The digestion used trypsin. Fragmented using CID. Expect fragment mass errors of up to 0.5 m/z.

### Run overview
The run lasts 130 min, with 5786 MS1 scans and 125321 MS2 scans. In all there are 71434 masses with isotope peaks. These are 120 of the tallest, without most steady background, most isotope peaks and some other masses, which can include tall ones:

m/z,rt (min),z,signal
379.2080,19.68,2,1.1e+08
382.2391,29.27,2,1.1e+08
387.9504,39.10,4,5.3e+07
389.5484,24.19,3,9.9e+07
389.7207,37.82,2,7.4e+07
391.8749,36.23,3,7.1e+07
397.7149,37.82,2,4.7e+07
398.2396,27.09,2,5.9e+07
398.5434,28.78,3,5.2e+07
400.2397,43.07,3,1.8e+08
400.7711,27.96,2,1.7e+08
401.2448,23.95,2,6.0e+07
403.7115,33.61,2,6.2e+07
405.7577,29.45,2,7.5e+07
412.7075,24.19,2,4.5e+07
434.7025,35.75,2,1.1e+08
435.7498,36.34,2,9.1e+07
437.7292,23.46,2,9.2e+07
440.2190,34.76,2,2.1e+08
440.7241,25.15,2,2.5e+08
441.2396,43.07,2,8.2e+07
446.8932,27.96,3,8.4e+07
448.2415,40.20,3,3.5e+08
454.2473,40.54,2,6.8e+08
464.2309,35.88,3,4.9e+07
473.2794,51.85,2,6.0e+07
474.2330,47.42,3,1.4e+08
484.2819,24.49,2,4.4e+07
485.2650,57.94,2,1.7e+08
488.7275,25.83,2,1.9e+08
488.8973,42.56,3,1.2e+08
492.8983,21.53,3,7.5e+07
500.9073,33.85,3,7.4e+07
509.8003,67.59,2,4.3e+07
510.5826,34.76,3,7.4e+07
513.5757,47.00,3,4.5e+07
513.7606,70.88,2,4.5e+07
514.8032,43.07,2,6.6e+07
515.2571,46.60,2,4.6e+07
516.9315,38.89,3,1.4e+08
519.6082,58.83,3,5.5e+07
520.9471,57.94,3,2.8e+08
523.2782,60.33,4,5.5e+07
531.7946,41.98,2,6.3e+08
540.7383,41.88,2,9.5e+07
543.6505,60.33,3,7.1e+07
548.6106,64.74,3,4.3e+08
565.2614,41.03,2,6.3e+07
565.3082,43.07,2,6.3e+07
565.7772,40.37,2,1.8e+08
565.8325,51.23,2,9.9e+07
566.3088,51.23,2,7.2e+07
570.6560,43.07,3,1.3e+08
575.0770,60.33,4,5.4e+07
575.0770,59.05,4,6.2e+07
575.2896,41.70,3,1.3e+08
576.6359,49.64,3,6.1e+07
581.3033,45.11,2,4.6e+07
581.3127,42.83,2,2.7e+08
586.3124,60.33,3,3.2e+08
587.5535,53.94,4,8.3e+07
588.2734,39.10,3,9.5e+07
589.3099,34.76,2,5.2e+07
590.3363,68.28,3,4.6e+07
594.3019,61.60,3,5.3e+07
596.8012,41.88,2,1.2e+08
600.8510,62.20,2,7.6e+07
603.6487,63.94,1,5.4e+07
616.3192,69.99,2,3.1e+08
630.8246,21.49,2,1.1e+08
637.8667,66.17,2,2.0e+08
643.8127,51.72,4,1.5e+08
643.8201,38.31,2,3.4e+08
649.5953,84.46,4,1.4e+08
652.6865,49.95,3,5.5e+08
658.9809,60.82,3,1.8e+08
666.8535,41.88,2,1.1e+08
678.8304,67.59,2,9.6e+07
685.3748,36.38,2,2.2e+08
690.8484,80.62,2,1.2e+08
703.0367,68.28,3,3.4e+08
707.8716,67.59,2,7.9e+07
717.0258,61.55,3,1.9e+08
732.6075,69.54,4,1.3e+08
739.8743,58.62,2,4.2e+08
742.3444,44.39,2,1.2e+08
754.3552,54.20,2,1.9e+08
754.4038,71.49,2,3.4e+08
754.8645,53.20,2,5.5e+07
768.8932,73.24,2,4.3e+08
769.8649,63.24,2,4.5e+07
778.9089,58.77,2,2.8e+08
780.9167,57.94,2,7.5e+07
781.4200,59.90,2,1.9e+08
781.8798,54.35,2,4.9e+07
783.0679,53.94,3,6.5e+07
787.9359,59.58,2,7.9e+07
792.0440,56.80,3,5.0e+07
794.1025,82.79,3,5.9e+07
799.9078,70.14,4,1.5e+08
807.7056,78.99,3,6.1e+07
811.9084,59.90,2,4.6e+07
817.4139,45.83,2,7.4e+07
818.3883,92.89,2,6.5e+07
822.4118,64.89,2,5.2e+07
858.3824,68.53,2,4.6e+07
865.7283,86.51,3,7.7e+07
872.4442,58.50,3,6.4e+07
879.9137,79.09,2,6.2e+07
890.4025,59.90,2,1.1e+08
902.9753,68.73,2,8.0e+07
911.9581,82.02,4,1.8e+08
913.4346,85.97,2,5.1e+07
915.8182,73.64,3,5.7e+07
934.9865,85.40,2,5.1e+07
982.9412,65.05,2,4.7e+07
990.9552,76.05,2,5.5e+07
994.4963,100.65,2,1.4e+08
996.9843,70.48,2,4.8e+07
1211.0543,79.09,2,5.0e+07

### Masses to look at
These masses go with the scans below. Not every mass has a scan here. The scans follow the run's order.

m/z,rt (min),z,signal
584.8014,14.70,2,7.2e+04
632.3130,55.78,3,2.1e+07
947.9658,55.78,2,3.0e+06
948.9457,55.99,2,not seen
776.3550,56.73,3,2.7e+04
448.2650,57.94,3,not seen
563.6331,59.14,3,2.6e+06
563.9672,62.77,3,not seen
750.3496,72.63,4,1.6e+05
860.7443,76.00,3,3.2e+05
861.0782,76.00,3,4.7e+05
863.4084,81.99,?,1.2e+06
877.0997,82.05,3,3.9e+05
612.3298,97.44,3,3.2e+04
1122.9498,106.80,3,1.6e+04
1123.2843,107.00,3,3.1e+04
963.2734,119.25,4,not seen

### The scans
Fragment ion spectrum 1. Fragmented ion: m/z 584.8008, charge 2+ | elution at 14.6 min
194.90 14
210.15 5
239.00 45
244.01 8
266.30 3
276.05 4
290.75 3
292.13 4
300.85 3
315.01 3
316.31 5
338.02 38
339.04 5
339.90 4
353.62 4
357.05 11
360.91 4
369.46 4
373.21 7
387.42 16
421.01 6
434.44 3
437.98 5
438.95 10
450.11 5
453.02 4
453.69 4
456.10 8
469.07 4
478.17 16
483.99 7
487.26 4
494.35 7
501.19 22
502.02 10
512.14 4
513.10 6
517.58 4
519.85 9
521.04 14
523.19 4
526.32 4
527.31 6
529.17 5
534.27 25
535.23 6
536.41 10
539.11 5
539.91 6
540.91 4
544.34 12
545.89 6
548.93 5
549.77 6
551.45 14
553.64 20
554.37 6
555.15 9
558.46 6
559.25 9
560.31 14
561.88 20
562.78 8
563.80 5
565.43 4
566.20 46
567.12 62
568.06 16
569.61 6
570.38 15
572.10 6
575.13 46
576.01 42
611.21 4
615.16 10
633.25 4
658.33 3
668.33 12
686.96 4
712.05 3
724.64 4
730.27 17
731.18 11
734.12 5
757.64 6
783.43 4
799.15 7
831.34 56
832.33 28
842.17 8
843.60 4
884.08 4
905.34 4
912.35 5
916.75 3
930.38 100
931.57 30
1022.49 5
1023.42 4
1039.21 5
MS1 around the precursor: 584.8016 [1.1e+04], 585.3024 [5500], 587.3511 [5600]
Hits: {"THVTN[Deamidated]NPGTVK": "80%", "THVTNN[Deamidated]PGTVK": "15%"}
Localization is not certain.
Annotated peaks for the leading candidate: 501.19 (y5), 615.16 (y6), 730.27 (y7), 831.34 (y8), 930.38 (y9), 534.27 (y10 2+), 239.00 (b2), 338.02 (b3), 668.33 (b6), 1022.49 (b10), 912.35 (y9-H2O), 905.34 (b9-H2O), 502.02 (y5 iso1), 832.33 (y8 iso1), 931.57 (y9 iso1)

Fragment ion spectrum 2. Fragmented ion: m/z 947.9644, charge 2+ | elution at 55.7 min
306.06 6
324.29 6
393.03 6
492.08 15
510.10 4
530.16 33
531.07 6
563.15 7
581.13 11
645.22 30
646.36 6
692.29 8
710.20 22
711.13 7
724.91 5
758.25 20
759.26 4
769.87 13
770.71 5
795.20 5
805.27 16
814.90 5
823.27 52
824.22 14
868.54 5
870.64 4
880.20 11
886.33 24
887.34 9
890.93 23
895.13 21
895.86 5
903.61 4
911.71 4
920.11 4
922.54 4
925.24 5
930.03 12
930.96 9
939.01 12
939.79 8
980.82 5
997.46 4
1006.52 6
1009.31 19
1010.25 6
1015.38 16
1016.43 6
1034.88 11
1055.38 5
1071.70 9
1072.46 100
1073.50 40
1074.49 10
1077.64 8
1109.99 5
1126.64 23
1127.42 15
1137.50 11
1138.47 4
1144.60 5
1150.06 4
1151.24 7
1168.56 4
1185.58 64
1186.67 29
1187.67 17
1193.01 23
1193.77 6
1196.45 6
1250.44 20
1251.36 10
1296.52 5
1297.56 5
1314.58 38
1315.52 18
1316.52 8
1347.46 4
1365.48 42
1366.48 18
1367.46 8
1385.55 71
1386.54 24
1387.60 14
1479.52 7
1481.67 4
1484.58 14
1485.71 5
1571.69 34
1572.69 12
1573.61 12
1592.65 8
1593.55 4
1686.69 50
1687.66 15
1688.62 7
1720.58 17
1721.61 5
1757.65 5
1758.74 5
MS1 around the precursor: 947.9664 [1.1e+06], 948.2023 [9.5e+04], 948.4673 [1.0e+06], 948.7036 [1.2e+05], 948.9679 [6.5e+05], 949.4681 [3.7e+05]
Hits: {"HADSVAELGEQIDNLQR": "99%"}
Annotated peaks: 530.16 (y4), 645.22 (y5), 758.25 (y6), 886.33 (y7), 1015.38 (y8), 1072.46 (y9), 1185.58 (y10), 1314.58 (y11), 1385.55 (y12), 1484.58 (y13), 1571.69 (y14), 1686.69 (y15), 1757.65 (y16), 510.10 (b5), 581.13 (b6), 710.20 (b7), 823.27 (b8), 880.20 (b9), 1009.31 (b10), 1137.50 (b11), 1250.44 (b12), 1365.48 (b13), 1479.52 (b14), 1592.65 (b15), 1720.58 (b16), 997.46 (y8-H2O), 1055.38 (y9-NH3), 1168.56 (y10-NH3), 1296.52 (y11-H2O), 306.06 (b3-H2O), 393.03 (b4-H2O), 492.08 (b5-H2O), 563.15 (b6-H2O), 692.29 (b7-H2O), 805.27 (b8-H2O), 1347.46 (b13-H2O), 939.01 (p-H2O 2+), 531.07 (y4 iso1), 646.36 (y5 iso1), 711.13 (b7 iso1), 759.26 (y6 iso1), 824.22 (b8 iso1), 887.34 (y7 iso1), 1010.25 (b10 iso1), 1016.43 (y8 iso1), 1073.50 (y9 iso1), 1138.47 (b11 iso1), 1186.67 (y10 iso1), 1251.36 (b12 iso1), 1315.52 (y11 iso1), 1366.48 (b13 iso1), 1386.54 (y12 iso1), 1485.71 (y13 iso1), 1572.69 (y14 iso1), 1593.55 (b15 iso1), 1687.66 (y15 iso1), 1721.61 (b16 iso1), 1758.74 (y16 iso1)

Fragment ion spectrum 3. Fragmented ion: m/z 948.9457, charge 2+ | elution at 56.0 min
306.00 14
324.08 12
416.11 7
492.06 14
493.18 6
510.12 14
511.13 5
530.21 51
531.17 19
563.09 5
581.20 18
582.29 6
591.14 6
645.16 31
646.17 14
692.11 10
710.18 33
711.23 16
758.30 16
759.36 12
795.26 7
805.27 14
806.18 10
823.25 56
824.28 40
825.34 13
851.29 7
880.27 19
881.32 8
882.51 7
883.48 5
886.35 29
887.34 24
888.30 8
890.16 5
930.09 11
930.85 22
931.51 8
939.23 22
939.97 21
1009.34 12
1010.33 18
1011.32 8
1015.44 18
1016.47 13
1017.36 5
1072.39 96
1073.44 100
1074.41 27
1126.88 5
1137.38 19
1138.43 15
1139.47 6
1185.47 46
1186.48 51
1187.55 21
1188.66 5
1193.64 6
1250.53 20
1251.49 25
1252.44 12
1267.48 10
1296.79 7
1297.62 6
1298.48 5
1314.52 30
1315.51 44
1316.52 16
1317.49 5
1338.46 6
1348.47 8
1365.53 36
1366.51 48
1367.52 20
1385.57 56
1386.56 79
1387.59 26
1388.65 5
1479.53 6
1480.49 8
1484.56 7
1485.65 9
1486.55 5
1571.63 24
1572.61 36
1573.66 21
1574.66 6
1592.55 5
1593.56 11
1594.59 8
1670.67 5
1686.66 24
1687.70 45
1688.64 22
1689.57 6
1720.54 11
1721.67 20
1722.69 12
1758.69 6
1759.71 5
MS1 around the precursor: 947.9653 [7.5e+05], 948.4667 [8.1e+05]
Hits: {"HADSVAELGEQ[Deamidated]IDNLQR picked at isotope +1": "50%", "HADSVAELGEQIDN[Deamidated]LQR picked at isotope +1": "35%"}
Annotated peaks for the leading candidate: 416.11 (y3), 530.21 (y4), 645.16 (y5), 758.30 (y6), 887.34 (y7), 1073.44 (y9), 1186.48 (y10), 1315.51 (y11), 1386.56 (y12), 1485.65 (y13), 1572.61 (y14), 1687.70 (y15), 1758.69 (y16), 324.08 (b3), 510.12 (b5), 581.20 (b6), 710.18 (b7), 823.25 (b8), 880.27 (b9), 1009.34 (b10), 1138.43 (b11), 1251.49 (b12), 1366.51 (b13), 1480.49 (b14), 1593.56 (b15), 1721.67 (b16), 1670.67 (y15-NH3), 306.00 (b3-H2O), 492.06 (b5-H2O), 563.09 (b6-H2O), 692.11 (b7-H2O), 805.27 (b8-H2O), 1348.47 (b13-H2O), 795.26 (a8), 1338.46 (a13), 939.23 (p-H2O 2+), 493.18 (b5-H2O iso1), 511.13 (b5 iso1), 531.17 (y4 iso1), 582.29 (b6 iso1), 646.17 (y5 iso1), 711.23 (b7 iso1), 881.32 (b9 iso1), 888.30 (y7 iso1), 1074.41 (y9 iso1), 1139.47 (b11 iso1), 1187.55 (y10 iso1), 1252.44 (b12 iso1), 1316.52 (y11 iso1), 1367.52 (b13 iso1), 1387.59 (y12 iso1), 1486.55 (y13 iso1), 1573.66 (y14 iso1), 1594.59 (b15 iso1), 1688.64 (y15 iso1), 1722.69 (b16 iso1), 1759.71 (y16 iso1)

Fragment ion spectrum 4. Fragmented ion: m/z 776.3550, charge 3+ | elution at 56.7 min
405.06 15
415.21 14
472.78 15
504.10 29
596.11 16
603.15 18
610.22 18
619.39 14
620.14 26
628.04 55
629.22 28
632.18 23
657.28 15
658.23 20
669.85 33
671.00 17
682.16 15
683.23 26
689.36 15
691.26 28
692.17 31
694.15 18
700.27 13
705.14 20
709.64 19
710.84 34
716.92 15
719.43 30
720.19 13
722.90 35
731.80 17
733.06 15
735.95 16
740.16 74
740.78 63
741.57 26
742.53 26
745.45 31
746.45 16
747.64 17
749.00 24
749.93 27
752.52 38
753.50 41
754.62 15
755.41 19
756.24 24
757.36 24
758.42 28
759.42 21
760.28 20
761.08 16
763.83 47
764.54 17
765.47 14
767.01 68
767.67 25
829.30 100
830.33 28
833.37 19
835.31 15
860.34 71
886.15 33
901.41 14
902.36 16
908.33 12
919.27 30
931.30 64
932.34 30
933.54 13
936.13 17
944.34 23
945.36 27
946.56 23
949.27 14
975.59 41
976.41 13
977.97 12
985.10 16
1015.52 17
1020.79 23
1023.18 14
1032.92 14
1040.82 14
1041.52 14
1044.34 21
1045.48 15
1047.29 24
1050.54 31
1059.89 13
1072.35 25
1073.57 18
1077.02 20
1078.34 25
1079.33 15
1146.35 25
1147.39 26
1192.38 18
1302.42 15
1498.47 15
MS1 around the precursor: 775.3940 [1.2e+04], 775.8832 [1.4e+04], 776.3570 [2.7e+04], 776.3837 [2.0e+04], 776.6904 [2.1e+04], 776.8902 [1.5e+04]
Hits: {"ILAQMTGTEYM[Oxidation]QDPDEEALR": "90%"}
Annotated peaks: 829.30 (y7), 944.34 (y8), 1072.35 (y9), 610.22 (y10 2+), 756.24 (y12 2+), 835.31 (y14 2+), 886.15 (y15 2+), 1015.52 (y17 2+), 658.23 (b6), 945.36 (b9), 628.04 (b11 2+), 749.93 (b13 2+), 985.10 (b17 2+), 1077.02 (b19 2+), 740.78 (b13-H2O 2+), 692.17 (y11 2+ or b12 2+), 830.33 (y7 iso1)

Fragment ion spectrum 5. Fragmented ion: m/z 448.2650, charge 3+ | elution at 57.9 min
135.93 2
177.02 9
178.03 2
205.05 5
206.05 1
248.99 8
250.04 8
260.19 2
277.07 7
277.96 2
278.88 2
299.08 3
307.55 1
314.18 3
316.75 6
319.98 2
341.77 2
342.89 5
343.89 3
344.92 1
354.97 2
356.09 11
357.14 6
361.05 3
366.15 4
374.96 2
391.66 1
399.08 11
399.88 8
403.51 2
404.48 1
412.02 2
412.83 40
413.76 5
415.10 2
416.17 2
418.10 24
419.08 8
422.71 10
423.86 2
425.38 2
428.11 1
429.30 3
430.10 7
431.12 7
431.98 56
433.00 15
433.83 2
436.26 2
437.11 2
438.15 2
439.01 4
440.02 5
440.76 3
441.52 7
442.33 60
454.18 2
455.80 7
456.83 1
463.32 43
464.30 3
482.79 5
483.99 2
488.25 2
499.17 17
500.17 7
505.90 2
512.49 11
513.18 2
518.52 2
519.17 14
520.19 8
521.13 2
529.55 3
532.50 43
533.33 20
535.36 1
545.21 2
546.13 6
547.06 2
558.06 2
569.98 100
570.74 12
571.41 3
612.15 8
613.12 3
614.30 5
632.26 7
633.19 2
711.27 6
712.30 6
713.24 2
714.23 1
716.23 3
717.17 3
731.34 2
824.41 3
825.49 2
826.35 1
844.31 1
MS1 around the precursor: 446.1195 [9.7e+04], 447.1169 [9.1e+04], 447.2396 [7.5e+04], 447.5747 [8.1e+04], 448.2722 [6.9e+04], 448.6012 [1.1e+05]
Hits: {"KGDVVIVLTGWR": "65%"}
Annotated peaks: 361.05 (y2), 418.10 (y3), 519.17 (y4), 632.26 (y5), 731.34 (y6), 366.15 (y6 2+), 422.71 (y7 2+), 499.17 (b5), 612.15 (b6), 711.27 (b7), 356.09 (b7 2+), 824.41 (b8), 412.83 (b8 2+), 463.32 (b9 2+), 442.33 (p-H2O 3+), 419.08 (y3 iso1), 500.17 (b5 iso1), 613.12 (b6 iso1), 633.19 (y5 iso1), 825.49 (b8 iso1)

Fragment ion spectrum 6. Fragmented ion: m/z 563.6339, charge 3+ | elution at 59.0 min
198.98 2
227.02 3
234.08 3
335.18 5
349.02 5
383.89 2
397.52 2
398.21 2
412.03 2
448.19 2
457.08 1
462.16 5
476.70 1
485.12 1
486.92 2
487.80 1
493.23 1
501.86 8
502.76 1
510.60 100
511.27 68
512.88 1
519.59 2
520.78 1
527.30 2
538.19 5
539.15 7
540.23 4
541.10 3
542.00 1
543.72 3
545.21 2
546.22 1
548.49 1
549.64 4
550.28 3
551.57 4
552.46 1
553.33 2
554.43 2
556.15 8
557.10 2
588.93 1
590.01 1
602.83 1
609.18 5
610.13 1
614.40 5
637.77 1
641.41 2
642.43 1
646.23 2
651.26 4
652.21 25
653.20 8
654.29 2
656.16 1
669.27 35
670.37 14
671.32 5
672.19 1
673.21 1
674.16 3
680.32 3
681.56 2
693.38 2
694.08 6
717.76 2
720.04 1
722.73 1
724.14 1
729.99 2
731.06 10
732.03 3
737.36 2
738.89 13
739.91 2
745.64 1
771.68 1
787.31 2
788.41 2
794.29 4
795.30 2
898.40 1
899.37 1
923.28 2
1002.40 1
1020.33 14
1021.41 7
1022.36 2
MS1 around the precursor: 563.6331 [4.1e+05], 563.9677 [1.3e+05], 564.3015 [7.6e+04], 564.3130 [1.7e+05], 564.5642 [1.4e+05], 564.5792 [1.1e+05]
Hits: {"VLNASAIPEGQFIDSK": "99%"}
Annotated peaks: 234.08 (y2), 349.02 (y3), 609.18 (y5), 737.36 (y6), 794.29 (y7), 1020.33 (y9), 510.60 (y9 2+), 738.89 (y14 2+), 556.15 (b6), 669.27 (b7), 538.19 (b6-H2O), 539.15 (b6-NH3), 651.26 (b7-H2O), 652.21 (b7-NH3), 557.10 (b6 iso1), 610.13 (y5 iso1), 653.20 (b7-NH3 iso1), 670.37 (b7 iso1), 1021.41 (y9 iso1)

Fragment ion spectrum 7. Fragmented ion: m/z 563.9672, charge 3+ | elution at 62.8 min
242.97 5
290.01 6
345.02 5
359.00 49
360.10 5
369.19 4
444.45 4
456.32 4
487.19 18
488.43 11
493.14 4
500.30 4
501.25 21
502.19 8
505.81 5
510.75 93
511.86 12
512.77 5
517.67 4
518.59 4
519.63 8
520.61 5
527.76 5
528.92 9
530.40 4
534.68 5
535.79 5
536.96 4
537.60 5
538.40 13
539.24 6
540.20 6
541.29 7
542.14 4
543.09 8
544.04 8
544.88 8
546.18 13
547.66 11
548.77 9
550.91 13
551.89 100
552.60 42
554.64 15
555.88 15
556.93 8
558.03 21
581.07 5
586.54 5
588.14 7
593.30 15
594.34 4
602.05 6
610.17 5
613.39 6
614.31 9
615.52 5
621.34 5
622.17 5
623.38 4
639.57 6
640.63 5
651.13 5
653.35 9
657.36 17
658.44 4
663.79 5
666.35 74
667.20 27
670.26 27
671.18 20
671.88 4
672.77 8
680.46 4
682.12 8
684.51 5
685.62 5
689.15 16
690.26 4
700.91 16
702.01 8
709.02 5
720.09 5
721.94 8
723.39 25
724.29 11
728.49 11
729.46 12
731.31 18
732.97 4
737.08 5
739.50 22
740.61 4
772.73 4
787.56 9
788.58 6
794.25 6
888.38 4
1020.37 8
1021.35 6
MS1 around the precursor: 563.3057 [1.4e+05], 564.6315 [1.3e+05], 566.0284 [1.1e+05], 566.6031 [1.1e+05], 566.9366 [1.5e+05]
Hits: unidentified

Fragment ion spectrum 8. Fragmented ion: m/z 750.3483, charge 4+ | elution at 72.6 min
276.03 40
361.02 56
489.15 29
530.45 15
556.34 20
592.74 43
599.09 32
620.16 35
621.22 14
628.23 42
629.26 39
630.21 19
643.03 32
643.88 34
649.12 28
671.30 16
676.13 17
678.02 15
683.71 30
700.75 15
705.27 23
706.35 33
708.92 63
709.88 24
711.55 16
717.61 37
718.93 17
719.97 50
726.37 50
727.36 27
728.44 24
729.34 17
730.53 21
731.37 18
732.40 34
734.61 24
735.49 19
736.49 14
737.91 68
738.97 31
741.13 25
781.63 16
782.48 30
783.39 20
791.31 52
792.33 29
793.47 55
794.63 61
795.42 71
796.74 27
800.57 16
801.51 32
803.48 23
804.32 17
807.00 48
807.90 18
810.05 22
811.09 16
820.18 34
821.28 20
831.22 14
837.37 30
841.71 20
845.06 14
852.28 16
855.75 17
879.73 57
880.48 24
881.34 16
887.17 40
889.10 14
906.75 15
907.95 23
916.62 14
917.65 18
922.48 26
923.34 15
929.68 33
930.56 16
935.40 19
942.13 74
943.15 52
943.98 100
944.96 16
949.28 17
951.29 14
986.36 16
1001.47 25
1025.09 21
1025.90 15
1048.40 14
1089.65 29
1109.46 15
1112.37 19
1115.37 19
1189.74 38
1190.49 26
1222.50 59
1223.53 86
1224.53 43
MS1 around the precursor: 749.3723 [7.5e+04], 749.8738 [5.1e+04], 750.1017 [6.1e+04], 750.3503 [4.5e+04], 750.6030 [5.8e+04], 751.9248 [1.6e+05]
Hits: {"RVPDITEC[Carbamidomethyl]KEGDVLC[Carbamidomethyl]IYEAEMQWR picked at isotope +1": "55%", "RVPDITEC[Carbamidomethyl]KEGDVLC[Carbamidomethyl]IYEAEMQ[Deamidated]WR": "15%", "R[Deamidated]VPDITEC[Carbamidomethyl]KEGDVLC[Carbamidomethyl]IYEAEMQWR": "10%"}
Annotated peaks for the leading candidate: 361.02 (y2), 489.15 (y3), 620.16 (y4), 820.18 (y6), 949.28 (y7), 1112.37 (y8), 700.75 (b12 2+), 807.00 (b14 2+), 887.17 (b15 2+), 1025.09 (b17 2+), 1089.65 (b18 2+), 1189.74 (b20 2+), 793.47 (b20 3+ or b7-H2O), 621.22 (y4 iso1), 821.28 (y6 iso1)

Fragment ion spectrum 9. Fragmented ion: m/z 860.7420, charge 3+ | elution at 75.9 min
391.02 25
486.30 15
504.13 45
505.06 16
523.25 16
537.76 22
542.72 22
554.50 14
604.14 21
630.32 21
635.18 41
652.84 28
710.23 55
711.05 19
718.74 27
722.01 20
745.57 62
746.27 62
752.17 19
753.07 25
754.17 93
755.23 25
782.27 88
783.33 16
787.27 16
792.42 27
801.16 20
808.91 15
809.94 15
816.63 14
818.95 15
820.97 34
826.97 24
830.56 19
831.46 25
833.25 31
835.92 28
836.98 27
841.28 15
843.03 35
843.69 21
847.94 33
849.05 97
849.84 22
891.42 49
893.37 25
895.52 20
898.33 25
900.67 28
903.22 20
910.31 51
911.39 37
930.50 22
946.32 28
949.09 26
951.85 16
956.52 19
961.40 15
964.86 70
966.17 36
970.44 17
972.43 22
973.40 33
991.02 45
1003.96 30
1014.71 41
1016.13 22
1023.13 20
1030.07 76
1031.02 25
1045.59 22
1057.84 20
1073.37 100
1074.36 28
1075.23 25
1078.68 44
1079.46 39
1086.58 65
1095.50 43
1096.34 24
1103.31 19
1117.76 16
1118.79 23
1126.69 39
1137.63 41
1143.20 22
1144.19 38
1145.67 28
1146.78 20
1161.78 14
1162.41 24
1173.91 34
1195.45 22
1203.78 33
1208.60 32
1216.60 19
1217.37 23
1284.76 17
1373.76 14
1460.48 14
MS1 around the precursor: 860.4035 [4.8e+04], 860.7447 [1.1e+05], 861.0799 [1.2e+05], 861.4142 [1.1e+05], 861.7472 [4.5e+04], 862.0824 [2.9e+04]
Hits: {"QEAPPHIFSISDNAYQFMLTDR": "99%"}
Annotated peaks: 391.02 (y3), 504.13 (y4), 635.18 (y5), 782.27 (y6), 910.31 (y7), 1073.37 (y8), 1460.48 (y12), 787.27 (y13 2+), 1126.69 (y19 2+), 1162.41 (y20 2+), 523.25 (b5), 604.14 (b11 2+), 718.74 (b13 2+), 754.17 (b14 2+), 835.92 (b15 2+), 973.40 (b17 2+), 1095.50 (b19 2+), 1203.78 (b21 2+), 652.84 (b12-H2O 2+), 826.97 (b15-H2O 2+), 505.06 (y4 iso1), 783.33 (y6 iso1), 911.39 (y7 iso1), 1074.36 (y8 iso1)

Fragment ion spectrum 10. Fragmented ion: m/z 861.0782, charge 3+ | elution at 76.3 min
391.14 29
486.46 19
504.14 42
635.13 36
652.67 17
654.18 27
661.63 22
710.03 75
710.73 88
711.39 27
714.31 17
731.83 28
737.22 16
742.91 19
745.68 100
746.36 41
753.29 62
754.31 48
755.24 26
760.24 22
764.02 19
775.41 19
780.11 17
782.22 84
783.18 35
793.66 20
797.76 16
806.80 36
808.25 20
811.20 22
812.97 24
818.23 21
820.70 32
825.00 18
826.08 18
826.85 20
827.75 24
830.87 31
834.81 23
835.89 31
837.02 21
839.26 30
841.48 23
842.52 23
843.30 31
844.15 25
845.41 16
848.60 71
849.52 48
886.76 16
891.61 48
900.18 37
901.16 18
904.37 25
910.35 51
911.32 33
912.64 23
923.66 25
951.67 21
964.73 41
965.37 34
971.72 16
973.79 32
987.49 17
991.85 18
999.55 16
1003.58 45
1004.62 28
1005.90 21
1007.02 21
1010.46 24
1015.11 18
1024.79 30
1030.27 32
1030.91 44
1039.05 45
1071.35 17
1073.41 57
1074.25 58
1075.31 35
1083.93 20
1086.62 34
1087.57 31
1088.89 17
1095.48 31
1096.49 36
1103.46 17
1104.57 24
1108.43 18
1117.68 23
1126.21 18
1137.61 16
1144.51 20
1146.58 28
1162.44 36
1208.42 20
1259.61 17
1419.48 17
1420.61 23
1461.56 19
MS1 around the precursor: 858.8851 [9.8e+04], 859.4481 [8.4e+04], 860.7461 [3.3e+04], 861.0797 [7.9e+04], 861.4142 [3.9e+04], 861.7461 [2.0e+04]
Hits: {"QEAPPHIFSISDNAYQFMLTDR picked at isotope +1": "90%"}
Annotated peaks: 391.14 (y3), 504.14 (y4), 635.13 (y5), 782.22 (y6), 910.35 (y7), 1073.41 (y8), 1144.51 (y9), 830.87 (y14 2+), 904.37 (y15 2+), 1162.44 (y20 2+), 661.63 (b12 2+), 835.89 (b15 2+), 900.18 (b16 2+), 973.79 (b17 2+), 1039.05 (b18 2+), 1095.48 (b19 2+), 1103.46 (b10-NH3), 652.67 (b12-H2O 2+), 826.85 (b15-H2O 2+), 783.18 (y6 iso1), 911.32 (y7 iso1)

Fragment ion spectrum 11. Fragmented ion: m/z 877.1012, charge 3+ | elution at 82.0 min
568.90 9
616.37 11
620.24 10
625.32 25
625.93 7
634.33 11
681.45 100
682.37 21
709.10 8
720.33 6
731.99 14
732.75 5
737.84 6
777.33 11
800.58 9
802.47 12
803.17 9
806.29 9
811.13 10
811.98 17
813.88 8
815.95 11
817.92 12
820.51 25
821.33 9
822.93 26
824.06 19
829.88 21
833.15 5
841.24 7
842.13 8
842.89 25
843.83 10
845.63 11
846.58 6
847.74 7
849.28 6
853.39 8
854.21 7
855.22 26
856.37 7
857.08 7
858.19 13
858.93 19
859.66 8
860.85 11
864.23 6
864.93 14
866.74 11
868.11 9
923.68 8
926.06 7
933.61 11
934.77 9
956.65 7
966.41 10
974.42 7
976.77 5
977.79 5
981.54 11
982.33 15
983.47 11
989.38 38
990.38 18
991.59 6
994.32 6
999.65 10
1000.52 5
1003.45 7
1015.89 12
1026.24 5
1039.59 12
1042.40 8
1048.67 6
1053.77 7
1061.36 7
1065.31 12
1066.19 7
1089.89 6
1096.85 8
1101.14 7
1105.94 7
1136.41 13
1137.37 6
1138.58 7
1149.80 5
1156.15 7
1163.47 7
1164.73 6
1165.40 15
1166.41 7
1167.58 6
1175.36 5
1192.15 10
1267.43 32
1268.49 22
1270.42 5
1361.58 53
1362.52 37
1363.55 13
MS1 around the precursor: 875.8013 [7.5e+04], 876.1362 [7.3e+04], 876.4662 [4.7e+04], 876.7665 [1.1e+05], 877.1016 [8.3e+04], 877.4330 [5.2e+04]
Hits: {"GHNGWVTQ[Deamidated]IATTPQFPDMILSASR picked at isotope +1": "90%"}
Annotated peaks: 777.33 (y7), 989.38 (y9), 1136.41 (y10), 1361.58 (y12), 681.45 (y12 2+), 731.99 (y13 2+), 817.92 (y15 2+), 994.32 (b9), 1065.31 (b10), 1267.43 (b12), 634.33 (b12 2+), 820.51 (b15 2+), 864.23 (b8-NH3), 625.32 (b12-H2O 2+), 990.38 (y9 iso1), 1066.19 (b10 iso1), 1137.37 (y10 iso1), 1268.49 (b12 iso1), 1362.52 (y12 iso1)

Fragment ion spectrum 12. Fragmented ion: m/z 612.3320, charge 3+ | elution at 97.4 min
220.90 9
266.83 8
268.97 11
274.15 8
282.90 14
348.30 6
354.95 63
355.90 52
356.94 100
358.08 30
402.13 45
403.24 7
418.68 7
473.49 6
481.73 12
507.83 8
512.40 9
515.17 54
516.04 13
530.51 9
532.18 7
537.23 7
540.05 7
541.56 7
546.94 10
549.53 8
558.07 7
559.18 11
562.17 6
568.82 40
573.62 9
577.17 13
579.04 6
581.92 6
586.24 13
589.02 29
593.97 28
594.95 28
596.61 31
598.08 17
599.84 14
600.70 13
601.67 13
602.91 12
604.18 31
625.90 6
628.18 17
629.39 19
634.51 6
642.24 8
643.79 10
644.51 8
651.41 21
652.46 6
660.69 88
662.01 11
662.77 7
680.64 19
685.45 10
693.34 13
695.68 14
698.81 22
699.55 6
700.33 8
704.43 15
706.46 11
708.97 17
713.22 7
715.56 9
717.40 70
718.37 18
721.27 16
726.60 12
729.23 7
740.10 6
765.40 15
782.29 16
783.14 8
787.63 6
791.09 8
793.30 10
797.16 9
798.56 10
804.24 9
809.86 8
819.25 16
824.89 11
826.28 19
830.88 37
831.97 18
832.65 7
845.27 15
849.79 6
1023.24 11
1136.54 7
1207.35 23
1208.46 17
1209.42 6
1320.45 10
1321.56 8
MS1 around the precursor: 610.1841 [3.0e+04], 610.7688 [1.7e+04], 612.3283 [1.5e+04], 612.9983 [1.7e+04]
Hits: {"FLSQIESDCLALLQVR": "90%"}
Annotated peaks: 274.15 (y2), 402.13 (y3), 515.17 (y4), 628.18 (y5), 559.18 (y10 2+), 680.64 (y12 2+), 787.63 (y14 2+), 589.02 (b5), 1023.24 (b9), 512.40 (b9 2+), 1136.54 (b10), 568.82 (b10 2+), 1207.35 (b11), 604.18 (b11 2+), 1320.45 (b12), 660.69 (b12 2+), 717.40 (b13 2+), 830.88 (b15 2+), 403.24 (y3 iso1), 516.04 (y4 iso1), 1208.46 (b11 iso1), 1321.56 (b12 iso1)

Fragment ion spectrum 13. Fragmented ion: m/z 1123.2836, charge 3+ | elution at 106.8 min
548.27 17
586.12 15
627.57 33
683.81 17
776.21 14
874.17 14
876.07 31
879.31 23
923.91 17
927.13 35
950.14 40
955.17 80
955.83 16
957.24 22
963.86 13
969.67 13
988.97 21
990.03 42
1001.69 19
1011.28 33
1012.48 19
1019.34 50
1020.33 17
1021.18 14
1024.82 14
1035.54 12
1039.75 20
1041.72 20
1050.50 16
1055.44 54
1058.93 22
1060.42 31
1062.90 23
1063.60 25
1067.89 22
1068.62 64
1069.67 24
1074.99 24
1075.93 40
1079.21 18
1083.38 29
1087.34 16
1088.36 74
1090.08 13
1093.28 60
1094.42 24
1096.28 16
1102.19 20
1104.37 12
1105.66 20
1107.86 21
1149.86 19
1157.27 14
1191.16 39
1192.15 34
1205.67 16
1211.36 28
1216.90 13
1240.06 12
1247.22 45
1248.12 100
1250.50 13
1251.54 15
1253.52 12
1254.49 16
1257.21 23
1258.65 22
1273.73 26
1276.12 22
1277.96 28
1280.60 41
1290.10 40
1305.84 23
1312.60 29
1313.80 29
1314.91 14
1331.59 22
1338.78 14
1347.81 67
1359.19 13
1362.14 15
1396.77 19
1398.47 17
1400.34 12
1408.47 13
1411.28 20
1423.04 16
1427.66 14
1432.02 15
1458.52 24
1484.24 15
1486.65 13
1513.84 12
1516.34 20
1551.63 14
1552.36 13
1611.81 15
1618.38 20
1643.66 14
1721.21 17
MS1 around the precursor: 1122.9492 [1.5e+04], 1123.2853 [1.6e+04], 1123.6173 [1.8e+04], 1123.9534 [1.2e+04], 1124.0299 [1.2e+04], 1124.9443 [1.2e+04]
Hits: {"VSTLDSASILLMVQ[Deamidated]GTVTAIIPSAHAEIPLYR": "30%", "VSTLDSASILLMVQGTVTAIIPSAHAEIPLYR picked at isotope +1": "10%"}
Annotated peaks for the leading candidate: 548.27 (y4), 1253.52 (y11), 627.57 (y11 2+), 876.07 (y16 2+), 955.17 (y18 2+), 1019.34 (y19 2+), 1191.16 (y22 2+), 1248.12 (y23 2+), 1347.81 (y25 2+), 1484.24 (y28 2+), 990.03 (y28 3+), 1001.69 (b20 2+), 1254.49 (b25 2+), 1290.10 (b26 2+)

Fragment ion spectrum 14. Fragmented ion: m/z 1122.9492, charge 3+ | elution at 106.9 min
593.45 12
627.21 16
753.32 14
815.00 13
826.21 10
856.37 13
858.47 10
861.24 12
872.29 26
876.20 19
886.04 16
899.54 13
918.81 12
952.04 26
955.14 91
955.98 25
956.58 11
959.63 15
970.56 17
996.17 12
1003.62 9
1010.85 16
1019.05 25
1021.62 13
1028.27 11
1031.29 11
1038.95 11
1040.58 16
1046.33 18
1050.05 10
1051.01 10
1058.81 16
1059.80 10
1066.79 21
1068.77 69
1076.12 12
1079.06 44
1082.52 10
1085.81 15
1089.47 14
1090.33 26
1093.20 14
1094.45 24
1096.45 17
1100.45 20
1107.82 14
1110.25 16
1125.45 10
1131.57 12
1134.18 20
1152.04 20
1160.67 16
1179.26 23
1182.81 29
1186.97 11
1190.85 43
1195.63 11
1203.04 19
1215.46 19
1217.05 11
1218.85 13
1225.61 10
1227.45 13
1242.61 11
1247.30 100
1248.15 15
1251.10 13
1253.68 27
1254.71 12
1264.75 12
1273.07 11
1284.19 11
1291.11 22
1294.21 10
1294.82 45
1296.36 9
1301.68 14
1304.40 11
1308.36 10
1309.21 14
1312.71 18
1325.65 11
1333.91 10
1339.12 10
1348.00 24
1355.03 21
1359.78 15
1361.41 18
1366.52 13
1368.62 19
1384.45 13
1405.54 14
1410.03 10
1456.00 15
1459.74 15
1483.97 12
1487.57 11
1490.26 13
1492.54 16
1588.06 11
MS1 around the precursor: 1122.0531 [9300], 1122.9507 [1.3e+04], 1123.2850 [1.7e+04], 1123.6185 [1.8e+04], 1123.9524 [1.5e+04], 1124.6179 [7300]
Hits: {"VSTLDSASILLMVQGTVTAIIPSAHAEIPLYR": "90%"}
Annotated peaks: 876.20 (y16 2+), 955.14 (y18 2+), 1019.05 (y19 2+), 1068.77 (y20 2+), 1134.18 (y21 2+), 1190.85 (y22 2+), 1247.30 (y23 2+), 1483.97 (y28 2+), 858.47 (b17 2+), 1294.82 (y24-H2O 2+), 1312.71 (b13-H2O), 1253.68 (y11 or b25 2+)

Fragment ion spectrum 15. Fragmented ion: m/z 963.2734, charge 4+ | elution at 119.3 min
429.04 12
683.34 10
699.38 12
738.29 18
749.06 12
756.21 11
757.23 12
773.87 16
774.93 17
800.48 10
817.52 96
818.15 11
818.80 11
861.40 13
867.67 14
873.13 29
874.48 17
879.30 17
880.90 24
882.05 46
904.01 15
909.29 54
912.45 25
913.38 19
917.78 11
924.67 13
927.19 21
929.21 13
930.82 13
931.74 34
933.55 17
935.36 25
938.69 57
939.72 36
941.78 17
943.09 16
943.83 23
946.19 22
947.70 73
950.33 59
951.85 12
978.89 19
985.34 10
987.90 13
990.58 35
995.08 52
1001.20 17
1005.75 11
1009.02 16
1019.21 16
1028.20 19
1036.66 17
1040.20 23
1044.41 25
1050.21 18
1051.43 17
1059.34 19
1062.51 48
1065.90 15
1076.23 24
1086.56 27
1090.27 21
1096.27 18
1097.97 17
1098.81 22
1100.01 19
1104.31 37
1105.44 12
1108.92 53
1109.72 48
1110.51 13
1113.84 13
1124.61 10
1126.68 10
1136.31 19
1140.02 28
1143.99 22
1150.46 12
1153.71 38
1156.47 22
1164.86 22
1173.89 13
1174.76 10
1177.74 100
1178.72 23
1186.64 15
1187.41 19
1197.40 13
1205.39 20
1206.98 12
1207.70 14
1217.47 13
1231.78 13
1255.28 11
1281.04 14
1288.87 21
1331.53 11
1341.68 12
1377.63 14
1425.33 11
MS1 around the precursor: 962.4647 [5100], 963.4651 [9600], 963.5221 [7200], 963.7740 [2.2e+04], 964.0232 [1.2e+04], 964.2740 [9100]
Hits: {"LDRLEASSGILEVLYCVLIESPEVLNIIQENHIK": "90%"}
Annotated peaks: 938.69 (y16 2+), 995.08 (y17 2+), 1096.27 (y19 2+), 1177.74 (y20 2+), 749.06 (b14 2+), 931.74 (b17 2+), 912.45 (b9-NH3), 882.05 (b16 2+ or y15 2+), 1108.92 (b20 2+ or y9), 913.38 (b9-NH3 iso1)

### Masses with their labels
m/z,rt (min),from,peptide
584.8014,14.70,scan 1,THVTN[Deamidated]NPGTVK (site uncertain)
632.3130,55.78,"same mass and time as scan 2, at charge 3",HADSVAELGEQIDNLQR
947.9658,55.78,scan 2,HADSVAELGEQIDNLQR
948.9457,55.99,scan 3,HADSVAELGEQ[Deamidated]IDNLQR picked at isotope +1 (uncertain)
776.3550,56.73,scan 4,ILAQMTGTEYM[Oxidation]QDPDEEALR
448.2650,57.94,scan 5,KGDVVIVLTGWR (uncertain)
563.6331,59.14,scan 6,VLNASAIPEGQFIDSK
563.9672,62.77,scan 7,unassigned
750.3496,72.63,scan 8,RVPDITEC[Carbamidomethyl]KEGDVLC[Carbamidomethyl]IYEAEMQWR picked at isotope +1 (modification uncertain)
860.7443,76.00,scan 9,QEAPPHIFSISDNAYQFMLTDR
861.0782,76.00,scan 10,QEAPPHIFSISDNAYQFMLTDR picked at isotope +1
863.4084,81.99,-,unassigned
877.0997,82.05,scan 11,GHNGWVTQ[Deamidated]IATTPQFPDMILSASR picked at isotope +1
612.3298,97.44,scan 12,FLSQIESDCLALLQVR
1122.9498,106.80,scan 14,VSTLDSASILLMVQGTVTAIIPSAHAEIPLYR
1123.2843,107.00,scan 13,VSTLDSASILLMVQ[Deamidated]GTVTAIIPSAHAEIPLYR (only a guess)
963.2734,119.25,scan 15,LDRLEASSGILEVLYCVLIESPEVLNIIQENHIK